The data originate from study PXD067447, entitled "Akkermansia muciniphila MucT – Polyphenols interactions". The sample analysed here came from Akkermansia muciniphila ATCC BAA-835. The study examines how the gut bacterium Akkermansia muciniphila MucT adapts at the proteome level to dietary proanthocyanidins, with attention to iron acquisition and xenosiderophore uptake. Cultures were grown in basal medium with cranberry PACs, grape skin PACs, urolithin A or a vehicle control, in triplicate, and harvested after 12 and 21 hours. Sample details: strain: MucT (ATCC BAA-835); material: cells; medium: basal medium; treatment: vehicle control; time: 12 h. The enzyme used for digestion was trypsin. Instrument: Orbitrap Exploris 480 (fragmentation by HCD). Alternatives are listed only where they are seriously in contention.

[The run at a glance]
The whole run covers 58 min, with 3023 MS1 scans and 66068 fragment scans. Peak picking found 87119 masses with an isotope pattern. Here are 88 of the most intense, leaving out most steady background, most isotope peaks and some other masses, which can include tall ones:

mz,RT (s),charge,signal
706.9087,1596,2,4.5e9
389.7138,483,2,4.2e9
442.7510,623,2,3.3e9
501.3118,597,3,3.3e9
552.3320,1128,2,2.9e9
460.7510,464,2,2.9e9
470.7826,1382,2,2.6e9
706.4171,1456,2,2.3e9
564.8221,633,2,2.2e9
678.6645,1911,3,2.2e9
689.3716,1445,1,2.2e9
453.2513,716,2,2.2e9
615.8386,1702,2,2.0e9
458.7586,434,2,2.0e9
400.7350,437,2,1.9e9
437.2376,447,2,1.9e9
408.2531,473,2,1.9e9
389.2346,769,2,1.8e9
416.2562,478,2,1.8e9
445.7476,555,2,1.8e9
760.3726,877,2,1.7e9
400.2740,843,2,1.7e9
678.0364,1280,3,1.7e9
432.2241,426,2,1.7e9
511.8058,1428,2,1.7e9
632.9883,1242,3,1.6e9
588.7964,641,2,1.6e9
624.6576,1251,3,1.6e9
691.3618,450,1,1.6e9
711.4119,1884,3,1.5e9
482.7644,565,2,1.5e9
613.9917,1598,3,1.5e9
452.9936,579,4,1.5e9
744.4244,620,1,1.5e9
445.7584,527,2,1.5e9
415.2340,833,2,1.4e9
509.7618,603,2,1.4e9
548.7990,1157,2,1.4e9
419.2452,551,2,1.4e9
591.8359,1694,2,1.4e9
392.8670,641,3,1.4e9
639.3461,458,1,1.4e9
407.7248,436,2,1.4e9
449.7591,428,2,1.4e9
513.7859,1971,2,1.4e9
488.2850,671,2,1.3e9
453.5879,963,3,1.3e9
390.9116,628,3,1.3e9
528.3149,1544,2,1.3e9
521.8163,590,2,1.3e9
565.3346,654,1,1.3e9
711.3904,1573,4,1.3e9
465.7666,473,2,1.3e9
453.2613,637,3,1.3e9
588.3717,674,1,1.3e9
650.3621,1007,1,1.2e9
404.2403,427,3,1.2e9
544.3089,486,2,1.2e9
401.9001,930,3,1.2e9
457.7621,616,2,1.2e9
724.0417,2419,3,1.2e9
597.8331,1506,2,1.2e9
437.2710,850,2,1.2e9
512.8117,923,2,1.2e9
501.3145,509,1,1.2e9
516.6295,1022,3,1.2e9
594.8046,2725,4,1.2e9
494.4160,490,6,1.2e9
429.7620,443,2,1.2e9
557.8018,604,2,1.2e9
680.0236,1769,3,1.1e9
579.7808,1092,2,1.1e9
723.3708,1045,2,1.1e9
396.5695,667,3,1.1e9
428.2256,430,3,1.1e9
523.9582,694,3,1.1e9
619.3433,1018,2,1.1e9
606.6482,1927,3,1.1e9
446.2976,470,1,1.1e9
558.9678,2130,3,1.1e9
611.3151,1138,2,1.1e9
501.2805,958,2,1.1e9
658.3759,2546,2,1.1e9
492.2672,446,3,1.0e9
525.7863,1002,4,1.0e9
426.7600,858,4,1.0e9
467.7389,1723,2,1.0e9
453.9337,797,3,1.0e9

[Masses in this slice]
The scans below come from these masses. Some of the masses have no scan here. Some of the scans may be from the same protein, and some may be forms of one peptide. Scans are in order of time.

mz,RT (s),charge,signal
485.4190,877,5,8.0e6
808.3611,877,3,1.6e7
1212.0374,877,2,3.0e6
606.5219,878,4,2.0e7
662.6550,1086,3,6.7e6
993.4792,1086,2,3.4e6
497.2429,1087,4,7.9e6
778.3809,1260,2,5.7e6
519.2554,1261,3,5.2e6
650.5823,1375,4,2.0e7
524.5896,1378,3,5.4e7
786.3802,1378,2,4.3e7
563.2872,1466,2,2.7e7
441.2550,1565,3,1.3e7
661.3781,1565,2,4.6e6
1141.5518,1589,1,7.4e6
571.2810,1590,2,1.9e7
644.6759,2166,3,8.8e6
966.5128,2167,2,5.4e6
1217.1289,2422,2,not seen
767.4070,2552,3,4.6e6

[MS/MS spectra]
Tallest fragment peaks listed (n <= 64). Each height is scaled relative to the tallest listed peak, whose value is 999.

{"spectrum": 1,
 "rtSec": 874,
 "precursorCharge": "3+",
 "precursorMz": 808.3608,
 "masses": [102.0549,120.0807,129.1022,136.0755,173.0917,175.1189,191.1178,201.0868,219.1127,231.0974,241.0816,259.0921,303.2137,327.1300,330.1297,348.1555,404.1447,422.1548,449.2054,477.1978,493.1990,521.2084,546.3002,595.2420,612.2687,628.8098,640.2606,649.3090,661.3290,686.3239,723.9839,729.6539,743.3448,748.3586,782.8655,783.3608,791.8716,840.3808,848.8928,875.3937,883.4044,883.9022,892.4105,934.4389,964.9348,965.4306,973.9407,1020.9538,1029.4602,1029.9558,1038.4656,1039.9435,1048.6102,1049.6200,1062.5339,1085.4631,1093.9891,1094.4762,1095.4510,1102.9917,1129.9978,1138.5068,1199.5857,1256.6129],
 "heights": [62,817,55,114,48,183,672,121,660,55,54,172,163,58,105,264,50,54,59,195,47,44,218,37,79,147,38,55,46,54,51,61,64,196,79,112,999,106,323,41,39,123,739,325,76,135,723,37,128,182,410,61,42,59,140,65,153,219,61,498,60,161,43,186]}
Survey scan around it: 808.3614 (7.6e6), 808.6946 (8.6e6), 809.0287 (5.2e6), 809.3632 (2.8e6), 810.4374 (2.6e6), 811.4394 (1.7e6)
Top candidate: FAEEYSNPNDGHKWSDNEKR (near certain, 99%)
Source protein: Sulfatase (Amuc_1755, B2UML7)
Fragment annotation: {"791.87": "y13^2+", "120.08": "F immonium", "892.41": "y15^2+", "973.94": "y16^2+", "191.12": "a2", "219.11": "b2", "1102.99": "y18^2+", "1038.47": "y17^2+", "934.44": "y7", "848.89": "y14^2+", "348.16": "b3", "1094.48": "y18-NH3^2+", "546.30": "y4", "748.36": "y6", "477.20": "b4", "1256.61": "y10", "175.12": "y1", "1029.96": "y17-NH3^2+", "259.09": "int(EE)", "303.21": "y2", "1138.51": "y19^2+", "628.81": "y10^2+", "1062.53": "y8", "965.43": "y16-NH3^2+", "1029.46": "y17-H2O^2+", "883.90": "y15-NH3^2+", "201.09": "int(AE)", "136.08": "Y immonium", "783.36": "y13-NH3^2+", "840.38": "y14-NH3^2+", "330.13": "int(AEE)", "782.87": "y13-H2O^2+", "612.27": "a5", "964.93": "y16-H2O^2+", "743.34": "y12^2+", "102.05": "E immonium", "1130.00": "y19-NH3^2+", "449.21": "a4", "327.13": "int(PND)", "231.10": "int(EE-CO)", "649.31": "int(PNDGHK)", "686.32": "y11^2+", "241.08": "int(EE-H2O)", "422.15": "int(EEY)", "404.14": "int(EEY-H2O)", "173.09": "int(AE-CO)", "661.33": "y5", "521.21": "int(PNDGH)", "1199.59": "y9", "883.40": "y15-H2O^2+", "640.26": "b5"}

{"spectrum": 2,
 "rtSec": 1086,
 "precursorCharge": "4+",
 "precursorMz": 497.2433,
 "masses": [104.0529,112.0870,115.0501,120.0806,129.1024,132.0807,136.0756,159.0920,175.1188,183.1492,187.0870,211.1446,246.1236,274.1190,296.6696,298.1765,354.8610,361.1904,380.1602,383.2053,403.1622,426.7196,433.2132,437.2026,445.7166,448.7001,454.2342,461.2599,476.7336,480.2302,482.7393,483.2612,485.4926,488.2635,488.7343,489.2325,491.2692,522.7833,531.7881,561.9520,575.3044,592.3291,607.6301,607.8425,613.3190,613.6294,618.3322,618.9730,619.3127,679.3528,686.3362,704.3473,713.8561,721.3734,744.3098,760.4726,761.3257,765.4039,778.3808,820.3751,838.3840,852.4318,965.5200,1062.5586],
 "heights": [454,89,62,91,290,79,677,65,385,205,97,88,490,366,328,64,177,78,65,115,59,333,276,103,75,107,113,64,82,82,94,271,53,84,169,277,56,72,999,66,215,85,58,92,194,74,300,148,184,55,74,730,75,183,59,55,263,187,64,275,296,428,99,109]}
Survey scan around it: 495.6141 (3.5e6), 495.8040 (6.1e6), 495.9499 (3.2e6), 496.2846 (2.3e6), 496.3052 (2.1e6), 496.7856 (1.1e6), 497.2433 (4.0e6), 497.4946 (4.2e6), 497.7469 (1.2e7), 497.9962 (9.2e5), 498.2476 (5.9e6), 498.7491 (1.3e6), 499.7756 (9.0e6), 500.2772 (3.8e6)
Top candidate: MGNKESNYPLSFGKGSNR (near certain, 99%)
Source protein: Sulfatase (Amuc_1755, B2UML7)
Fragment annotation: {"531.79": "y10^2+", "136.08": "Y immonium", "104.05": "M immonium", "852.43": "y8", "175.12": "y1", "426.72": "y8^2+", "618.33": "y6", "433.21": "y4", "483.26": "y9^2+", "761.33": "b7", "183.15": "int(PL-CO)", "613.32": "y11^2+", "765.40": "y7", "619.31": "y17^3+ iso1", "354.86": "y10^3+", "618.97": "y17^3+", "383.21": "y7^2+", "1062.56": "y10", "965.52": "y9", "120.08": "F immonium", "112.09": "R-NH3 immonium", "211.14": "int(PL)", "713.86": "y13^2+", "522.78": "y10-H2O^2+", "561.95": "y15^3+", "298.18": "int(PLS)", "778.38": "y14^2+"}

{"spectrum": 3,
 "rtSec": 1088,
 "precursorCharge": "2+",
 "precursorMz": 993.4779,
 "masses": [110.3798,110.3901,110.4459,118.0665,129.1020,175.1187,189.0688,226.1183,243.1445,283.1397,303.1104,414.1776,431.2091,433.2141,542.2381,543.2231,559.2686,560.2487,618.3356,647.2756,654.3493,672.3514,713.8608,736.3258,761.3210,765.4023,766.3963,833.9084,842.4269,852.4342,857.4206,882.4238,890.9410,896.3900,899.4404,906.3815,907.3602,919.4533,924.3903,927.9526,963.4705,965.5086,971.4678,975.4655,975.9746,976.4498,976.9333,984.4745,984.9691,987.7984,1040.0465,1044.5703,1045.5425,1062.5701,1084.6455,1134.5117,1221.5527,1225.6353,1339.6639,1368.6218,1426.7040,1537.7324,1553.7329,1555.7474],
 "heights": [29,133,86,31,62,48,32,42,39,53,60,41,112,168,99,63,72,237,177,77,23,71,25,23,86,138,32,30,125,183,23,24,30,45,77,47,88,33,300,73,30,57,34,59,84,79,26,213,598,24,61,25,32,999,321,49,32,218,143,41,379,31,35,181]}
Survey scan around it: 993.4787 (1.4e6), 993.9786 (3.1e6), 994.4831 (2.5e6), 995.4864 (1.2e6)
The same neutral mass as scan 2, at another charge and at about the same time. Recurring here: that scan's y1, y4, y6, y7, y8, y9, y10 and y13^2+.
Top candidate: MGNKESNYPLSFGKGSNR (near certain, 99%)
Source protein: Sulfatase (Amuc_1755, B2UML7)
Fragment annotation: {"1062.57": "y10", "984.97": "precursor-NH3^2+", "1426.70": "y13", "924.39": "b8", "560.25": "b5", "1225.64": "y11", "984.47": "precursor-H2O^2+", "852.43": "y8", "1555.75": "y14", "618.34": "y6", "433.21": "y4", "1339.66": "y12", "765.40": "y7", "842.43": "y15^2+", "431.21": "b4", "542.24": "b5-H2O", "907.36": "b8-NH3", "761.32": "b7", "647.28": "b6", "899.44": "y16^2+", "927.95": "y17^2+", "543.22": "b5-NH3", "303.11": "b3", "965.51": "y9", "1134.51": "b10", "175.12": "y1", "906.38": "b8-H2O", "896.39": "a8", "1368.62": "b12", "414.18": "b4-NH3", "243.14": "int(NK)", "1553.73": "b14", "919.45": "y17-NH3^2+", "189.07": "b2", "1221.55": "b11", "1045.54": "y10-NH3", "1537.73": "y14-H2O", "890.94": "y16-NH3^2+", "833.91": "y15-NH3^2+", "713.86": "y13^2+", "1044.57": "y10-H2O"}

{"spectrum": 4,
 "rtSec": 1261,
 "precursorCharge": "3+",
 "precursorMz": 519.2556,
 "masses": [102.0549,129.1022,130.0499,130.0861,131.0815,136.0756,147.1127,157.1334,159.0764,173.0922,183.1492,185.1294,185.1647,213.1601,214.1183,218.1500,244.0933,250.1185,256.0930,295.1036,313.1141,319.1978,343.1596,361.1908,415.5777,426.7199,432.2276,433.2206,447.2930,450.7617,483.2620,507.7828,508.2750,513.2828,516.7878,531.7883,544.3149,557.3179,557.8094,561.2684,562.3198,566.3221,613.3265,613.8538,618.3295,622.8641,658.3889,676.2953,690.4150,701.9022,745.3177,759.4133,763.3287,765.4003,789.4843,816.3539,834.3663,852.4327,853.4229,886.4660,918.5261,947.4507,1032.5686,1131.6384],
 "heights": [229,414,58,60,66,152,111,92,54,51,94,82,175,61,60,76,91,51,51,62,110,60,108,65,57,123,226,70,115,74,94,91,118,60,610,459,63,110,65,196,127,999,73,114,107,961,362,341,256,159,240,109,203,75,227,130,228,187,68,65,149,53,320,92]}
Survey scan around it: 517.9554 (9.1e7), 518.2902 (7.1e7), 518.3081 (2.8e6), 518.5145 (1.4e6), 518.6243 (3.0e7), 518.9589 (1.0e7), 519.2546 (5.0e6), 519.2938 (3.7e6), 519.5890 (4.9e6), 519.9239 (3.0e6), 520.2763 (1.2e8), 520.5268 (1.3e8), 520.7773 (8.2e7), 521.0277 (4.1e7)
Against scan 3, this peptide measures about 430.20 Da lighter. The peaks in common include scan 3's y6, y7 and y8.
Top candidate: ESNYPLSFGKGSNR (near certain, 99%)
Source protein: Sulfatase (Amuc_1755, B2UML7)
Fragment annotation: {"531.79": "y10^2+", "102.05": "a1", "852.43": "y8", "136.08": "Y immonium", "426.72": "y8^2+", "313.11": "b3-H2O", "618.33": "y6", "483.26": "y9^2+", "765.40": "y7"}

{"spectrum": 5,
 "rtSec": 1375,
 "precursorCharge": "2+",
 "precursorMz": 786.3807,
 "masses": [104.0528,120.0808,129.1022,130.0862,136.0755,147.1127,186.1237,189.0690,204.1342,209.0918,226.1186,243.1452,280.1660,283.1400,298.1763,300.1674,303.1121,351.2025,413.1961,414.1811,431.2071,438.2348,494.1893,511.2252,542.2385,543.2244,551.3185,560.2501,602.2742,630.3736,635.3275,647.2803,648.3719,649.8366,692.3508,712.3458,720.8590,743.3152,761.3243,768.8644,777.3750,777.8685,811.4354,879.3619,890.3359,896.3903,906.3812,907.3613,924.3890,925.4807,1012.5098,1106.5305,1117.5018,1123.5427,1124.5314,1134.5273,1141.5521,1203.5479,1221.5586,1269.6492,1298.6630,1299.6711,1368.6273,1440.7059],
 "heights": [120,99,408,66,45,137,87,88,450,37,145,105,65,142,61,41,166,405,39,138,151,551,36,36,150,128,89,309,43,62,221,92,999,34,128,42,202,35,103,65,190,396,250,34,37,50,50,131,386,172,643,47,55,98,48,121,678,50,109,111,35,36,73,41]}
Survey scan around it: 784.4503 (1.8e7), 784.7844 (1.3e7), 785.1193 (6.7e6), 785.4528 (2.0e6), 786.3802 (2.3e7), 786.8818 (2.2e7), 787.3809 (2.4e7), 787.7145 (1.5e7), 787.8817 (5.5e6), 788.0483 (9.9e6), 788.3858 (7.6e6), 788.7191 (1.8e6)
Compared with scan 3, the neutral mass is about 414.19 Da lighter. Shared peaks include scan 3's b4, b5, b6, b7, b8, b10, b11 and b12. Shifted by that mass: scan 3's y6 to 204.13 (y2 here), y7 to 351.20 (y3 here), y8 to 438.23 (y4 here), y9 to 551.32 (y5 here), y10 to 648.37 (y6 here).
Top candidate: MGNKESNYPLSFGK (near certain, 99%)
Source protein: Sulfatase (Amuc_1755, B2UML7)
Fragment annotation: {"648.37": "y6", "1141.55": "y10", "1012.51": "y9", "438.23": "y4", "204.13": "y2", "129.10": "y1-H2O", "351.20": "y3", "777.87": "precursor-NH3^2+", "924.39": "b8", "560.25": "b5", "811.44": "y7", "635.33": "y11^2+", "720.86": "y13^2+", "777.38": "precursor-H2O^2+", "925.48": "y8", "303.11": "b3", "431.21": "b4", "542.24": "b5-H2O", "414.18": "b4-NH3", "147.11": "y1", "907.36": "b8-NH3", "543.22": "b5-NH3", "692.35": "y12^2+", "1134.53": "b10", "104.05": "M immonium", "1269.65": "y11", "1221.56": "b11", "243.15": "int(NK)", "761.32": "b7", "120.08": "F immonium", "1123.54": "y10-H2O", "647.28": "b6", "551.32": "y5", "189.07": "b2", "186.12": "y2-H2O", "1368.63": "b12", "130.09": "y1-NH3", "280.17": "int(PLS-H2O)", "298.18": "int(PLS)", "1117.50": "b10-NH3", "906.38": "b8-H2O", "896.39": "a8", "1203.55": "b11-H2O", "1124.53": "y10-NH3", "1106.53": "a10", "136.08": "Y immonium", "602.27": "b11-H2O^2+", "712.35": "y13-NH3^2+", "300.17": "int(GNK)", "1440.71": "y13", "413.20": "b4-H2O", "494.19": "int(ESNY)", "511.23": "b9^2+", "743.32": "b7-H2O"}

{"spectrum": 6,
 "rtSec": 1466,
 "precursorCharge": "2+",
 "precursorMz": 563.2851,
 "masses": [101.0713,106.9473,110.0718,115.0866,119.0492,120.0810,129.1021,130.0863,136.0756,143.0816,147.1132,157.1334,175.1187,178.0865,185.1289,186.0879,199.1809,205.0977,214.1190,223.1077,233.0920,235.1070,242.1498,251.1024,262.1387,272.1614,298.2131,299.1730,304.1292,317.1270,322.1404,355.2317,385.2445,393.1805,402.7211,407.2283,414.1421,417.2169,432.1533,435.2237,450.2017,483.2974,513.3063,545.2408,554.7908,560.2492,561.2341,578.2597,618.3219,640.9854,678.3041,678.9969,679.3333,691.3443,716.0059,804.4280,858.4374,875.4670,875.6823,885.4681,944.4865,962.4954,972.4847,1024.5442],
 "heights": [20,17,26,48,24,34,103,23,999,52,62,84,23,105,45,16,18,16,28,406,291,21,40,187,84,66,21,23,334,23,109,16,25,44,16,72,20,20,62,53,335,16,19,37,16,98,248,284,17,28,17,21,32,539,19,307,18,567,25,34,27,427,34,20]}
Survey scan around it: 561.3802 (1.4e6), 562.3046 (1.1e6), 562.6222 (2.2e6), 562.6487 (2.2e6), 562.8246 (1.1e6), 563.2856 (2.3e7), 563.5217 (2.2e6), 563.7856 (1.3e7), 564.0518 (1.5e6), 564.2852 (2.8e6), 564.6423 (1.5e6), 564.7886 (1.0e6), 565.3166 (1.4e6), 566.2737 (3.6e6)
Top candidate: YSALIQGMDK (near certain, 99%)
Source protein: Sulfatase (Amuc_1755, B2UML7)
Fragment annotation: {"136.08": "Y immonium", "875.47": "y8", "691.34": "y6", "962.50": "y9", "223.11": "a2", "450.20": "y4", "304.13": "b3-H2O", "804.43": "y7", "233.09": "b2-H2O", "578.26": "y5", "561.23": "y5-NH3", "251.10": "b2", "322.14": "b3", "129.10": "y1-H2O", "560.25": "y5-H2O", "262.14": "y2", "157.13": "int(AL-CO)", "407.23": "a4", "272.16": "int(SAL)", "432.15": "int(QGMD)", "147.11": "y1", "435.22": "b4", "185.13": "int(AL)", "393.18": "y3", "242.15": "int(IQ)", "944.49": "y9-H2O", "385.24": "int(SALI)", "317.13": "int(QGM)", "299.17": "int(IQG)", "130.09": "y1-NH3", "298.21": "int(ALI)", "101.07": "Q immonium", "417.22": "b4-H2O", "858.44": "y8-NH3", "402.72": "y7^2+", "186.09": "int(QG)", "355.23": "int(LIQ)"}

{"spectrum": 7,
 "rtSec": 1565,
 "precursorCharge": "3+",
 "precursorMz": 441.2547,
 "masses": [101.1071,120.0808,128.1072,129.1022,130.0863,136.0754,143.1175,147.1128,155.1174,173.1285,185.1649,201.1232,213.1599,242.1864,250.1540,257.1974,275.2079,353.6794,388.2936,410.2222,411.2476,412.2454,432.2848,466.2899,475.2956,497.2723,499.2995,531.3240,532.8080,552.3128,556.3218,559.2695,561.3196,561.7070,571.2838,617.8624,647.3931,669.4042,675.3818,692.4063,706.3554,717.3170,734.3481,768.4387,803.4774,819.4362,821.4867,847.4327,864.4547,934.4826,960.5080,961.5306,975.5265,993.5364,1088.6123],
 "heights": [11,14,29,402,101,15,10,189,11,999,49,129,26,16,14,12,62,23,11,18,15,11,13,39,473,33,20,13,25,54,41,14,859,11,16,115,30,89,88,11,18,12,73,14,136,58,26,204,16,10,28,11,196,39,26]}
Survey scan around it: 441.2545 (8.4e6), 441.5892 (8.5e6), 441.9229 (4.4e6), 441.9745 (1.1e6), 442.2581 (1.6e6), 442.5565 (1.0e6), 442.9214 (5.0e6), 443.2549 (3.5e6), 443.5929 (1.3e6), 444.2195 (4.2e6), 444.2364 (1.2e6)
Top candidate: SLGDIREYLKK (near certain, 99%)
Source protein: Sulfatase (Amuc_1755, B2UML7)
Fragment annotation: {"173.13": "a2", "561.32": "y9^2+", "475.30": "y7^2+", "129.10": "y1-H2O", "147.11": "y1", "201.12": "b2", "617.86": "y10^2+", "130.09": "y1-NH3", "275.21": "y2", "552.31": "y9-H2O^2+", "466.29": "y7-H2O^2+", "532.81": "y8^2+", "242.19": "int(LK)", "136.08": "Y immonium", "257.20": "y2-H2O", "412.25": "y10^3+", "101.11": "K immonium", "388.29": "y3"}

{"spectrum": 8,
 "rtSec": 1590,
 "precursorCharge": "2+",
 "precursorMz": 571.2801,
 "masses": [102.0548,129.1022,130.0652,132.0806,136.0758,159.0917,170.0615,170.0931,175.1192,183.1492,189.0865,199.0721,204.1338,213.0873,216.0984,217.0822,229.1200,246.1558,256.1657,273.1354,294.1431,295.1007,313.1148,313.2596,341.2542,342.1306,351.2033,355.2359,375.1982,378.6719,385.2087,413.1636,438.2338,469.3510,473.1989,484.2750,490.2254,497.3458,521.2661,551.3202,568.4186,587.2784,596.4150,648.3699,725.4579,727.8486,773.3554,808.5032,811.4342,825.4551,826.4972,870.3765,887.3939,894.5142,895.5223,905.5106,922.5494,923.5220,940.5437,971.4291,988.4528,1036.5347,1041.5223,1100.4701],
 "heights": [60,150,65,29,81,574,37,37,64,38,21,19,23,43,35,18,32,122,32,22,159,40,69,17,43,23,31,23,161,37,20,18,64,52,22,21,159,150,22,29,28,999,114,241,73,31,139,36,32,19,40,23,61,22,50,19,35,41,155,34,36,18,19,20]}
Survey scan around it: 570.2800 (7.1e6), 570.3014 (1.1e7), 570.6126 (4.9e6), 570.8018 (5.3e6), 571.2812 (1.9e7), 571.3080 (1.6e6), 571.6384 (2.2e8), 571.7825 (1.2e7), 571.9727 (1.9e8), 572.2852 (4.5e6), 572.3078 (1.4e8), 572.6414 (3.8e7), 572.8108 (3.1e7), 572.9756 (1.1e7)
Against scan 4, the neutral mass is about 414.20 Da lighter. Moved by the same mass: that scan's y6 to 204.13 (y2 here), y7 to 351.20 (y3 here), y8 to 438.23 (y4 here).
Top candidate: ESNYPLSFGK (near certain, 99%)
Source protein: Sulfatase (Amuc_1755, B2UML7)
Fragment annotation: {"648.37": "y6", "129.10": "y1-H2O", "136.08": "Y immonium", "313.11": "b3-H2O", "438.23": "y4", "102.05": "a1", "811.43": "y7", "351.20": "y3", "551.32": "y5", "204.13": "y2", "189.09": "a2", "199.07": "b2-H2O", "217.08": "b2"}
Likely also present: KIVGVVETNWPDEAR, charge 3, m/z 571.64; its peaks: y1 175.12, y2 246.16, b3 341.25, y3 375.20, y4 490.23, b5 497.35, y5 587.28, b6 596.42, b7 725.46, y6 773.36, b8 826.50, y7 887.39, b9 940.54, y8 988.45

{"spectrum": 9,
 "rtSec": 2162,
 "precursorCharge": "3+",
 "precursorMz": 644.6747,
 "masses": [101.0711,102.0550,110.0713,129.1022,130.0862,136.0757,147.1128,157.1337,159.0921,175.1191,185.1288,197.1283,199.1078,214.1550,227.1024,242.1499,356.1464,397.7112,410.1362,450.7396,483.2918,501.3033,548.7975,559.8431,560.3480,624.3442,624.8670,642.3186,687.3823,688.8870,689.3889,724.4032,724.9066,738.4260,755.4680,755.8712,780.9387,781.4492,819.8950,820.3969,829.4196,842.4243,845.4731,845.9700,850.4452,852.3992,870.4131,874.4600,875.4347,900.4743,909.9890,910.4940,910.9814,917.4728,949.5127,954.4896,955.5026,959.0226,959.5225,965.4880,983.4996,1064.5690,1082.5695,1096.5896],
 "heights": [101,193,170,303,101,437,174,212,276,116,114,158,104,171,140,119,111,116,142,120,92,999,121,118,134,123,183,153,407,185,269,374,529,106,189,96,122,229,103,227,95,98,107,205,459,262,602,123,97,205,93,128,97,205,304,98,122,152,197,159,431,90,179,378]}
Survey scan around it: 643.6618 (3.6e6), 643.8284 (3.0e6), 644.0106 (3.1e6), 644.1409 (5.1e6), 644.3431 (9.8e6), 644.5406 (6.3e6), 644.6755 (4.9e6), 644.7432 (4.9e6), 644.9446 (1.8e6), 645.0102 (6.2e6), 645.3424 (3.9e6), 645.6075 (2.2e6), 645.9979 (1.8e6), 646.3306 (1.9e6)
Top candidate: EGGIREPMIVYWPGVTK (very likely, 90%)
Source protein: Sulfatase (Amuc_1755, B2UML7)
Fragment annotation: {"501.30": "y5", "870.41": "b8", "850.45": "y7", "136.08": "Y immonium", "983.50": "b9", "687.38": "y6", "949.51": "y8", "129.10": "y1-H2O", "159.09": "W immonium", "852.40": "b8-H2O", "102.06": "a1", "1082.57": "b10", "147.11": "y1", "965.49": "b9-H2O", "642.32": "b6", "227.10": "int(EP)", "955.50": "a9", "242.15": "y5-H2O^2+", "199.11": "int(EP-CO)", "130.09": "y1-NH3", "842.42": "a8", "483.29": "y5-H2O"}

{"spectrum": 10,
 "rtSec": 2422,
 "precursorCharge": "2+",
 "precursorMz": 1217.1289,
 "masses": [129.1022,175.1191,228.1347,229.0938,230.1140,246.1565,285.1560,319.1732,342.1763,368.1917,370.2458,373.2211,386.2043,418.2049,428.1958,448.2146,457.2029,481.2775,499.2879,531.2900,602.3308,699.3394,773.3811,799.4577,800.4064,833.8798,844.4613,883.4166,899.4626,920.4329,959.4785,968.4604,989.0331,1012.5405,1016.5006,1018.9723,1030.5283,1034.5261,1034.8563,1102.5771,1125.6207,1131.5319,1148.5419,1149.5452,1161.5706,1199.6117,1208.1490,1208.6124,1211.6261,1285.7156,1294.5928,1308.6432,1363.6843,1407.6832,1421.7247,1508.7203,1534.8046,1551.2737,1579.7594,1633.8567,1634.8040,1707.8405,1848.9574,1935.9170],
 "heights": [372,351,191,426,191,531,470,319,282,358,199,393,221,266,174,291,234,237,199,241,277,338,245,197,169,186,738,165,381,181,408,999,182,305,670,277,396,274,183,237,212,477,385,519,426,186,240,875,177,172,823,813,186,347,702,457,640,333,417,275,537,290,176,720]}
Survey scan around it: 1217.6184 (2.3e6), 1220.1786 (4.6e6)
Top candidate: NNLDKNTVIIFMADNGGLAISGR (near certain, 99%)
Source protein: Sulfatase (Amuc_1755, B2UML7)
Fragment annotation: {"1208.61": "precursor-NH3^2+", "1308.64": "y13", "844.46": "y9", "1421.72": "y14", "1534.80": "y15", "1161.57": "y12", "229.09": "b2", "959.48": "y10", "1030.53": "y11", "899.46": "b8", "175.12": "y1", "699.34": "b6", "319.17": "y3", "1012.54": "b9", "342.18": "b3", "1633.86": "y16", "457.20": "b4", "1125.62": "b10", "989.03": "y19^2+", "1848.96": "y18"}
Likely also present: INGLTPMGAATLYDGDEIALGDAR, charge 2, m/z 1217.60; its peaks: b2 228.13, y2 246.16, b3 285.16, y4 418.20, b5 499.29, y5 531.29, y10 1016.50, y11 1131.53, y12 1294.59, y13 1407.68, y14 1508.72, y15 1579.76, y19 1935.92

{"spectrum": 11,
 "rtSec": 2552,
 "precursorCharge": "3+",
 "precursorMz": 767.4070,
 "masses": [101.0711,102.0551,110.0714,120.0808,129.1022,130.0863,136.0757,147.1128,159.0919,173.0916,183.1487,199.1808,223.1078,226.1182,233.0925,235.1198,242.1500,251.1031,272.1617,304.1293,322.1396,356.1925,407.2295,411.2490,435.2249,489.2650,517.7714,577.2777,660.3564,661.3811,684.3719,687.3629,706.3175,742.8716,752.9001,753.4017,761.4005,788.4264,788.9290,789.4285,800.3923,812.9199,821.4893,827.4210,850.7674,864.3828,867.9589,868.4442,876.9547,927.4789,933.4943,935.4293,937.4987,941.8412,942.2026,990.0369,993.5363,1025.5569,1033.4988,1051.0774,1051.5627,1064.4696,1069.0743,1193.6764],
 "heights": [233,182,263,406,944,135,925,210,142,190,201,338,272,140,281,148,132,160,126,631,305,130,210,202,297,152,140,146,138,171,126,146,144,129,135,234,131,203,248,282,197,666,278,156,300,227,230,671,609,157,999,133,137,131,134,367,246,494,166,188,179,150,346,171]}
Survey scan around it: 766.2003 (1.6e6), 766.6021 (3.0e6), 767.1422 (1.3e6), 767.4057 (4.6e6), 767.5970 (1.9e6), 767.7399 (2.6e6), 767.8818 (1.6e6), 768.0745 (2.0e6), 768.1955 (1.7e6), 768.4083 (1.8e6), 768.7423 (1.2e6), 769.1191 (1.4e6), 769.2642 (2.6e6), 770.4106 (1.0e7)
Compared with scan 6, this peptide measures about 1174.64 Da heavier. Shared peaks include that scan's b2, b3, b4 and y1. Shifted by that mass, divided by the ion's charge: scan 6's y7^2+ to 990.04 (y17^2+ here).
Top candidate: YSALIQGMDKSLGDIREYLK (near certain, 99%)
Source protein: Sulfatase (Amuc_1755, B2UML7)
Fragment annotation: {"933.49": "y16^2+", "129.10": "y1-H2O", "136.08": "Y immonium", "868.44": "y15-NH3^2+", "812.92": "y14^2+", "304.13": "b3-H2O", "876.95": "y15^2+", "1025.56": "y18^2+", "990.04": "y17^2+", "1069.07": "y19^2+", "322.14": "b3", "435.22": "b4", "233.09": "b2-H2O", "821.49": "y6", "223.11": "a2", "993.54": "y8", "101.07": "Q immonium", "147.11": "y1", "407.23": "a4", "411.25": "y6^2+", "102.06": "E immonium", "661.38": "y11^2+", "251.10": "b2", "660.36": "y17^3+", "130.09": "y1-NH3", "242.15": "int(IQ)", "761.40": "precursor-H2O^3+", "272.16": "int(SAL)"}

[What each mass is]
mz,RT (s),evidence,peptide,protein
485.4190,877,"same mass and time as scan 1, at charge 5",FAEEYSNPNDGHKWSDNEKR,Sulfatase (B2UML7)
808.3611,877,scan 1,FAEEYSNPNDGHKWSDNEKR,Sulfatase (B2UML7)
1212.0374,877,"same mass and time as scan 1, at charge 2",FAEEYSNPNDGHKWSDNEKR,Sulfatase (B2UML7)
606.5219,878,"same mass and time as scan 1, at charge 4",FAEEYSNPNDGHKWSDNEKR,Sulfatase (B2UML7)
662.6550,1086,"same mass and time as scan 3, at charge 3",MGNKESNYPLSFGKGSNR,Sulfatase (B2UML7)
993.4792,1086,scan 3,MGNKESNYPLSFGKGSNR,Sulfatase (B2UML7)
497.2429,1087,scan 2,MGNKESNYPLSFGKGSNR,Sulfatase (B2UML7)
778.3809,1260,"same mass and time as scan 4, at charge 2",ESNYPLSFGKGSNR,Sulfatase (B2UML7)
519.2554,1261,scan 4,ESNYPLSFGKGSNR,Sulfatase (B2UML7)
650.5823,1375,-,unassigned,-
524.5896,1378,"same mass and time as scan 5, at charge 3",MGNKESNYPLSFGK,Sulfatase (B2UML7)
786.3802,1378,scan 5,MGNKESNYPLSFGK,Sulfatase (B2UML7)
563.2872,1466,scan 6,YSALIQGMDK,Sulfatase (B2UML7)
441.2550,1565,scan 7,SLGDIREYLKK,Sulfatase (B2UML7)
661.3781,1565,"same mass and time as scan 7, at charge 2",SLGDIREYLKK,Sulfatase (B2UML7)
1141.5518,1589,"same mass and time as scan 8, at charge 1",ESNYPLSFGK,Sulfatase (B2UML7)
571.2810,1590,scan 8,ESNYPLSFGK,Sulfatase (B2UML7)
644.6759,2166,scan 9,EGGIREPMIVYWPGVTK,Sulfatase (B2UML7)
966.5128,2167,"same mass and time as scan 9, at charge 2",EGGIREPMIVYWPGVTK,Sulfatase (B2UML7)
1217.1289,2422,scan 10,NNLDKNTVIIFMADNGGLAISGR,Sulfatase (B2UML7)
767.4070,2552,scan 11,YSALIQGMDKSLGDIREYLK,Sulfatase (B2UML7)

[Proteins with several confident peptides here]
- Scans 1, 2, 3, 4, 5, 6, 7, 8, 9, 10 and 11: 10 peptides of Sulfatase (Amuc_1755, B2UML7). These scans cover residues 303-401 of its 562 residues.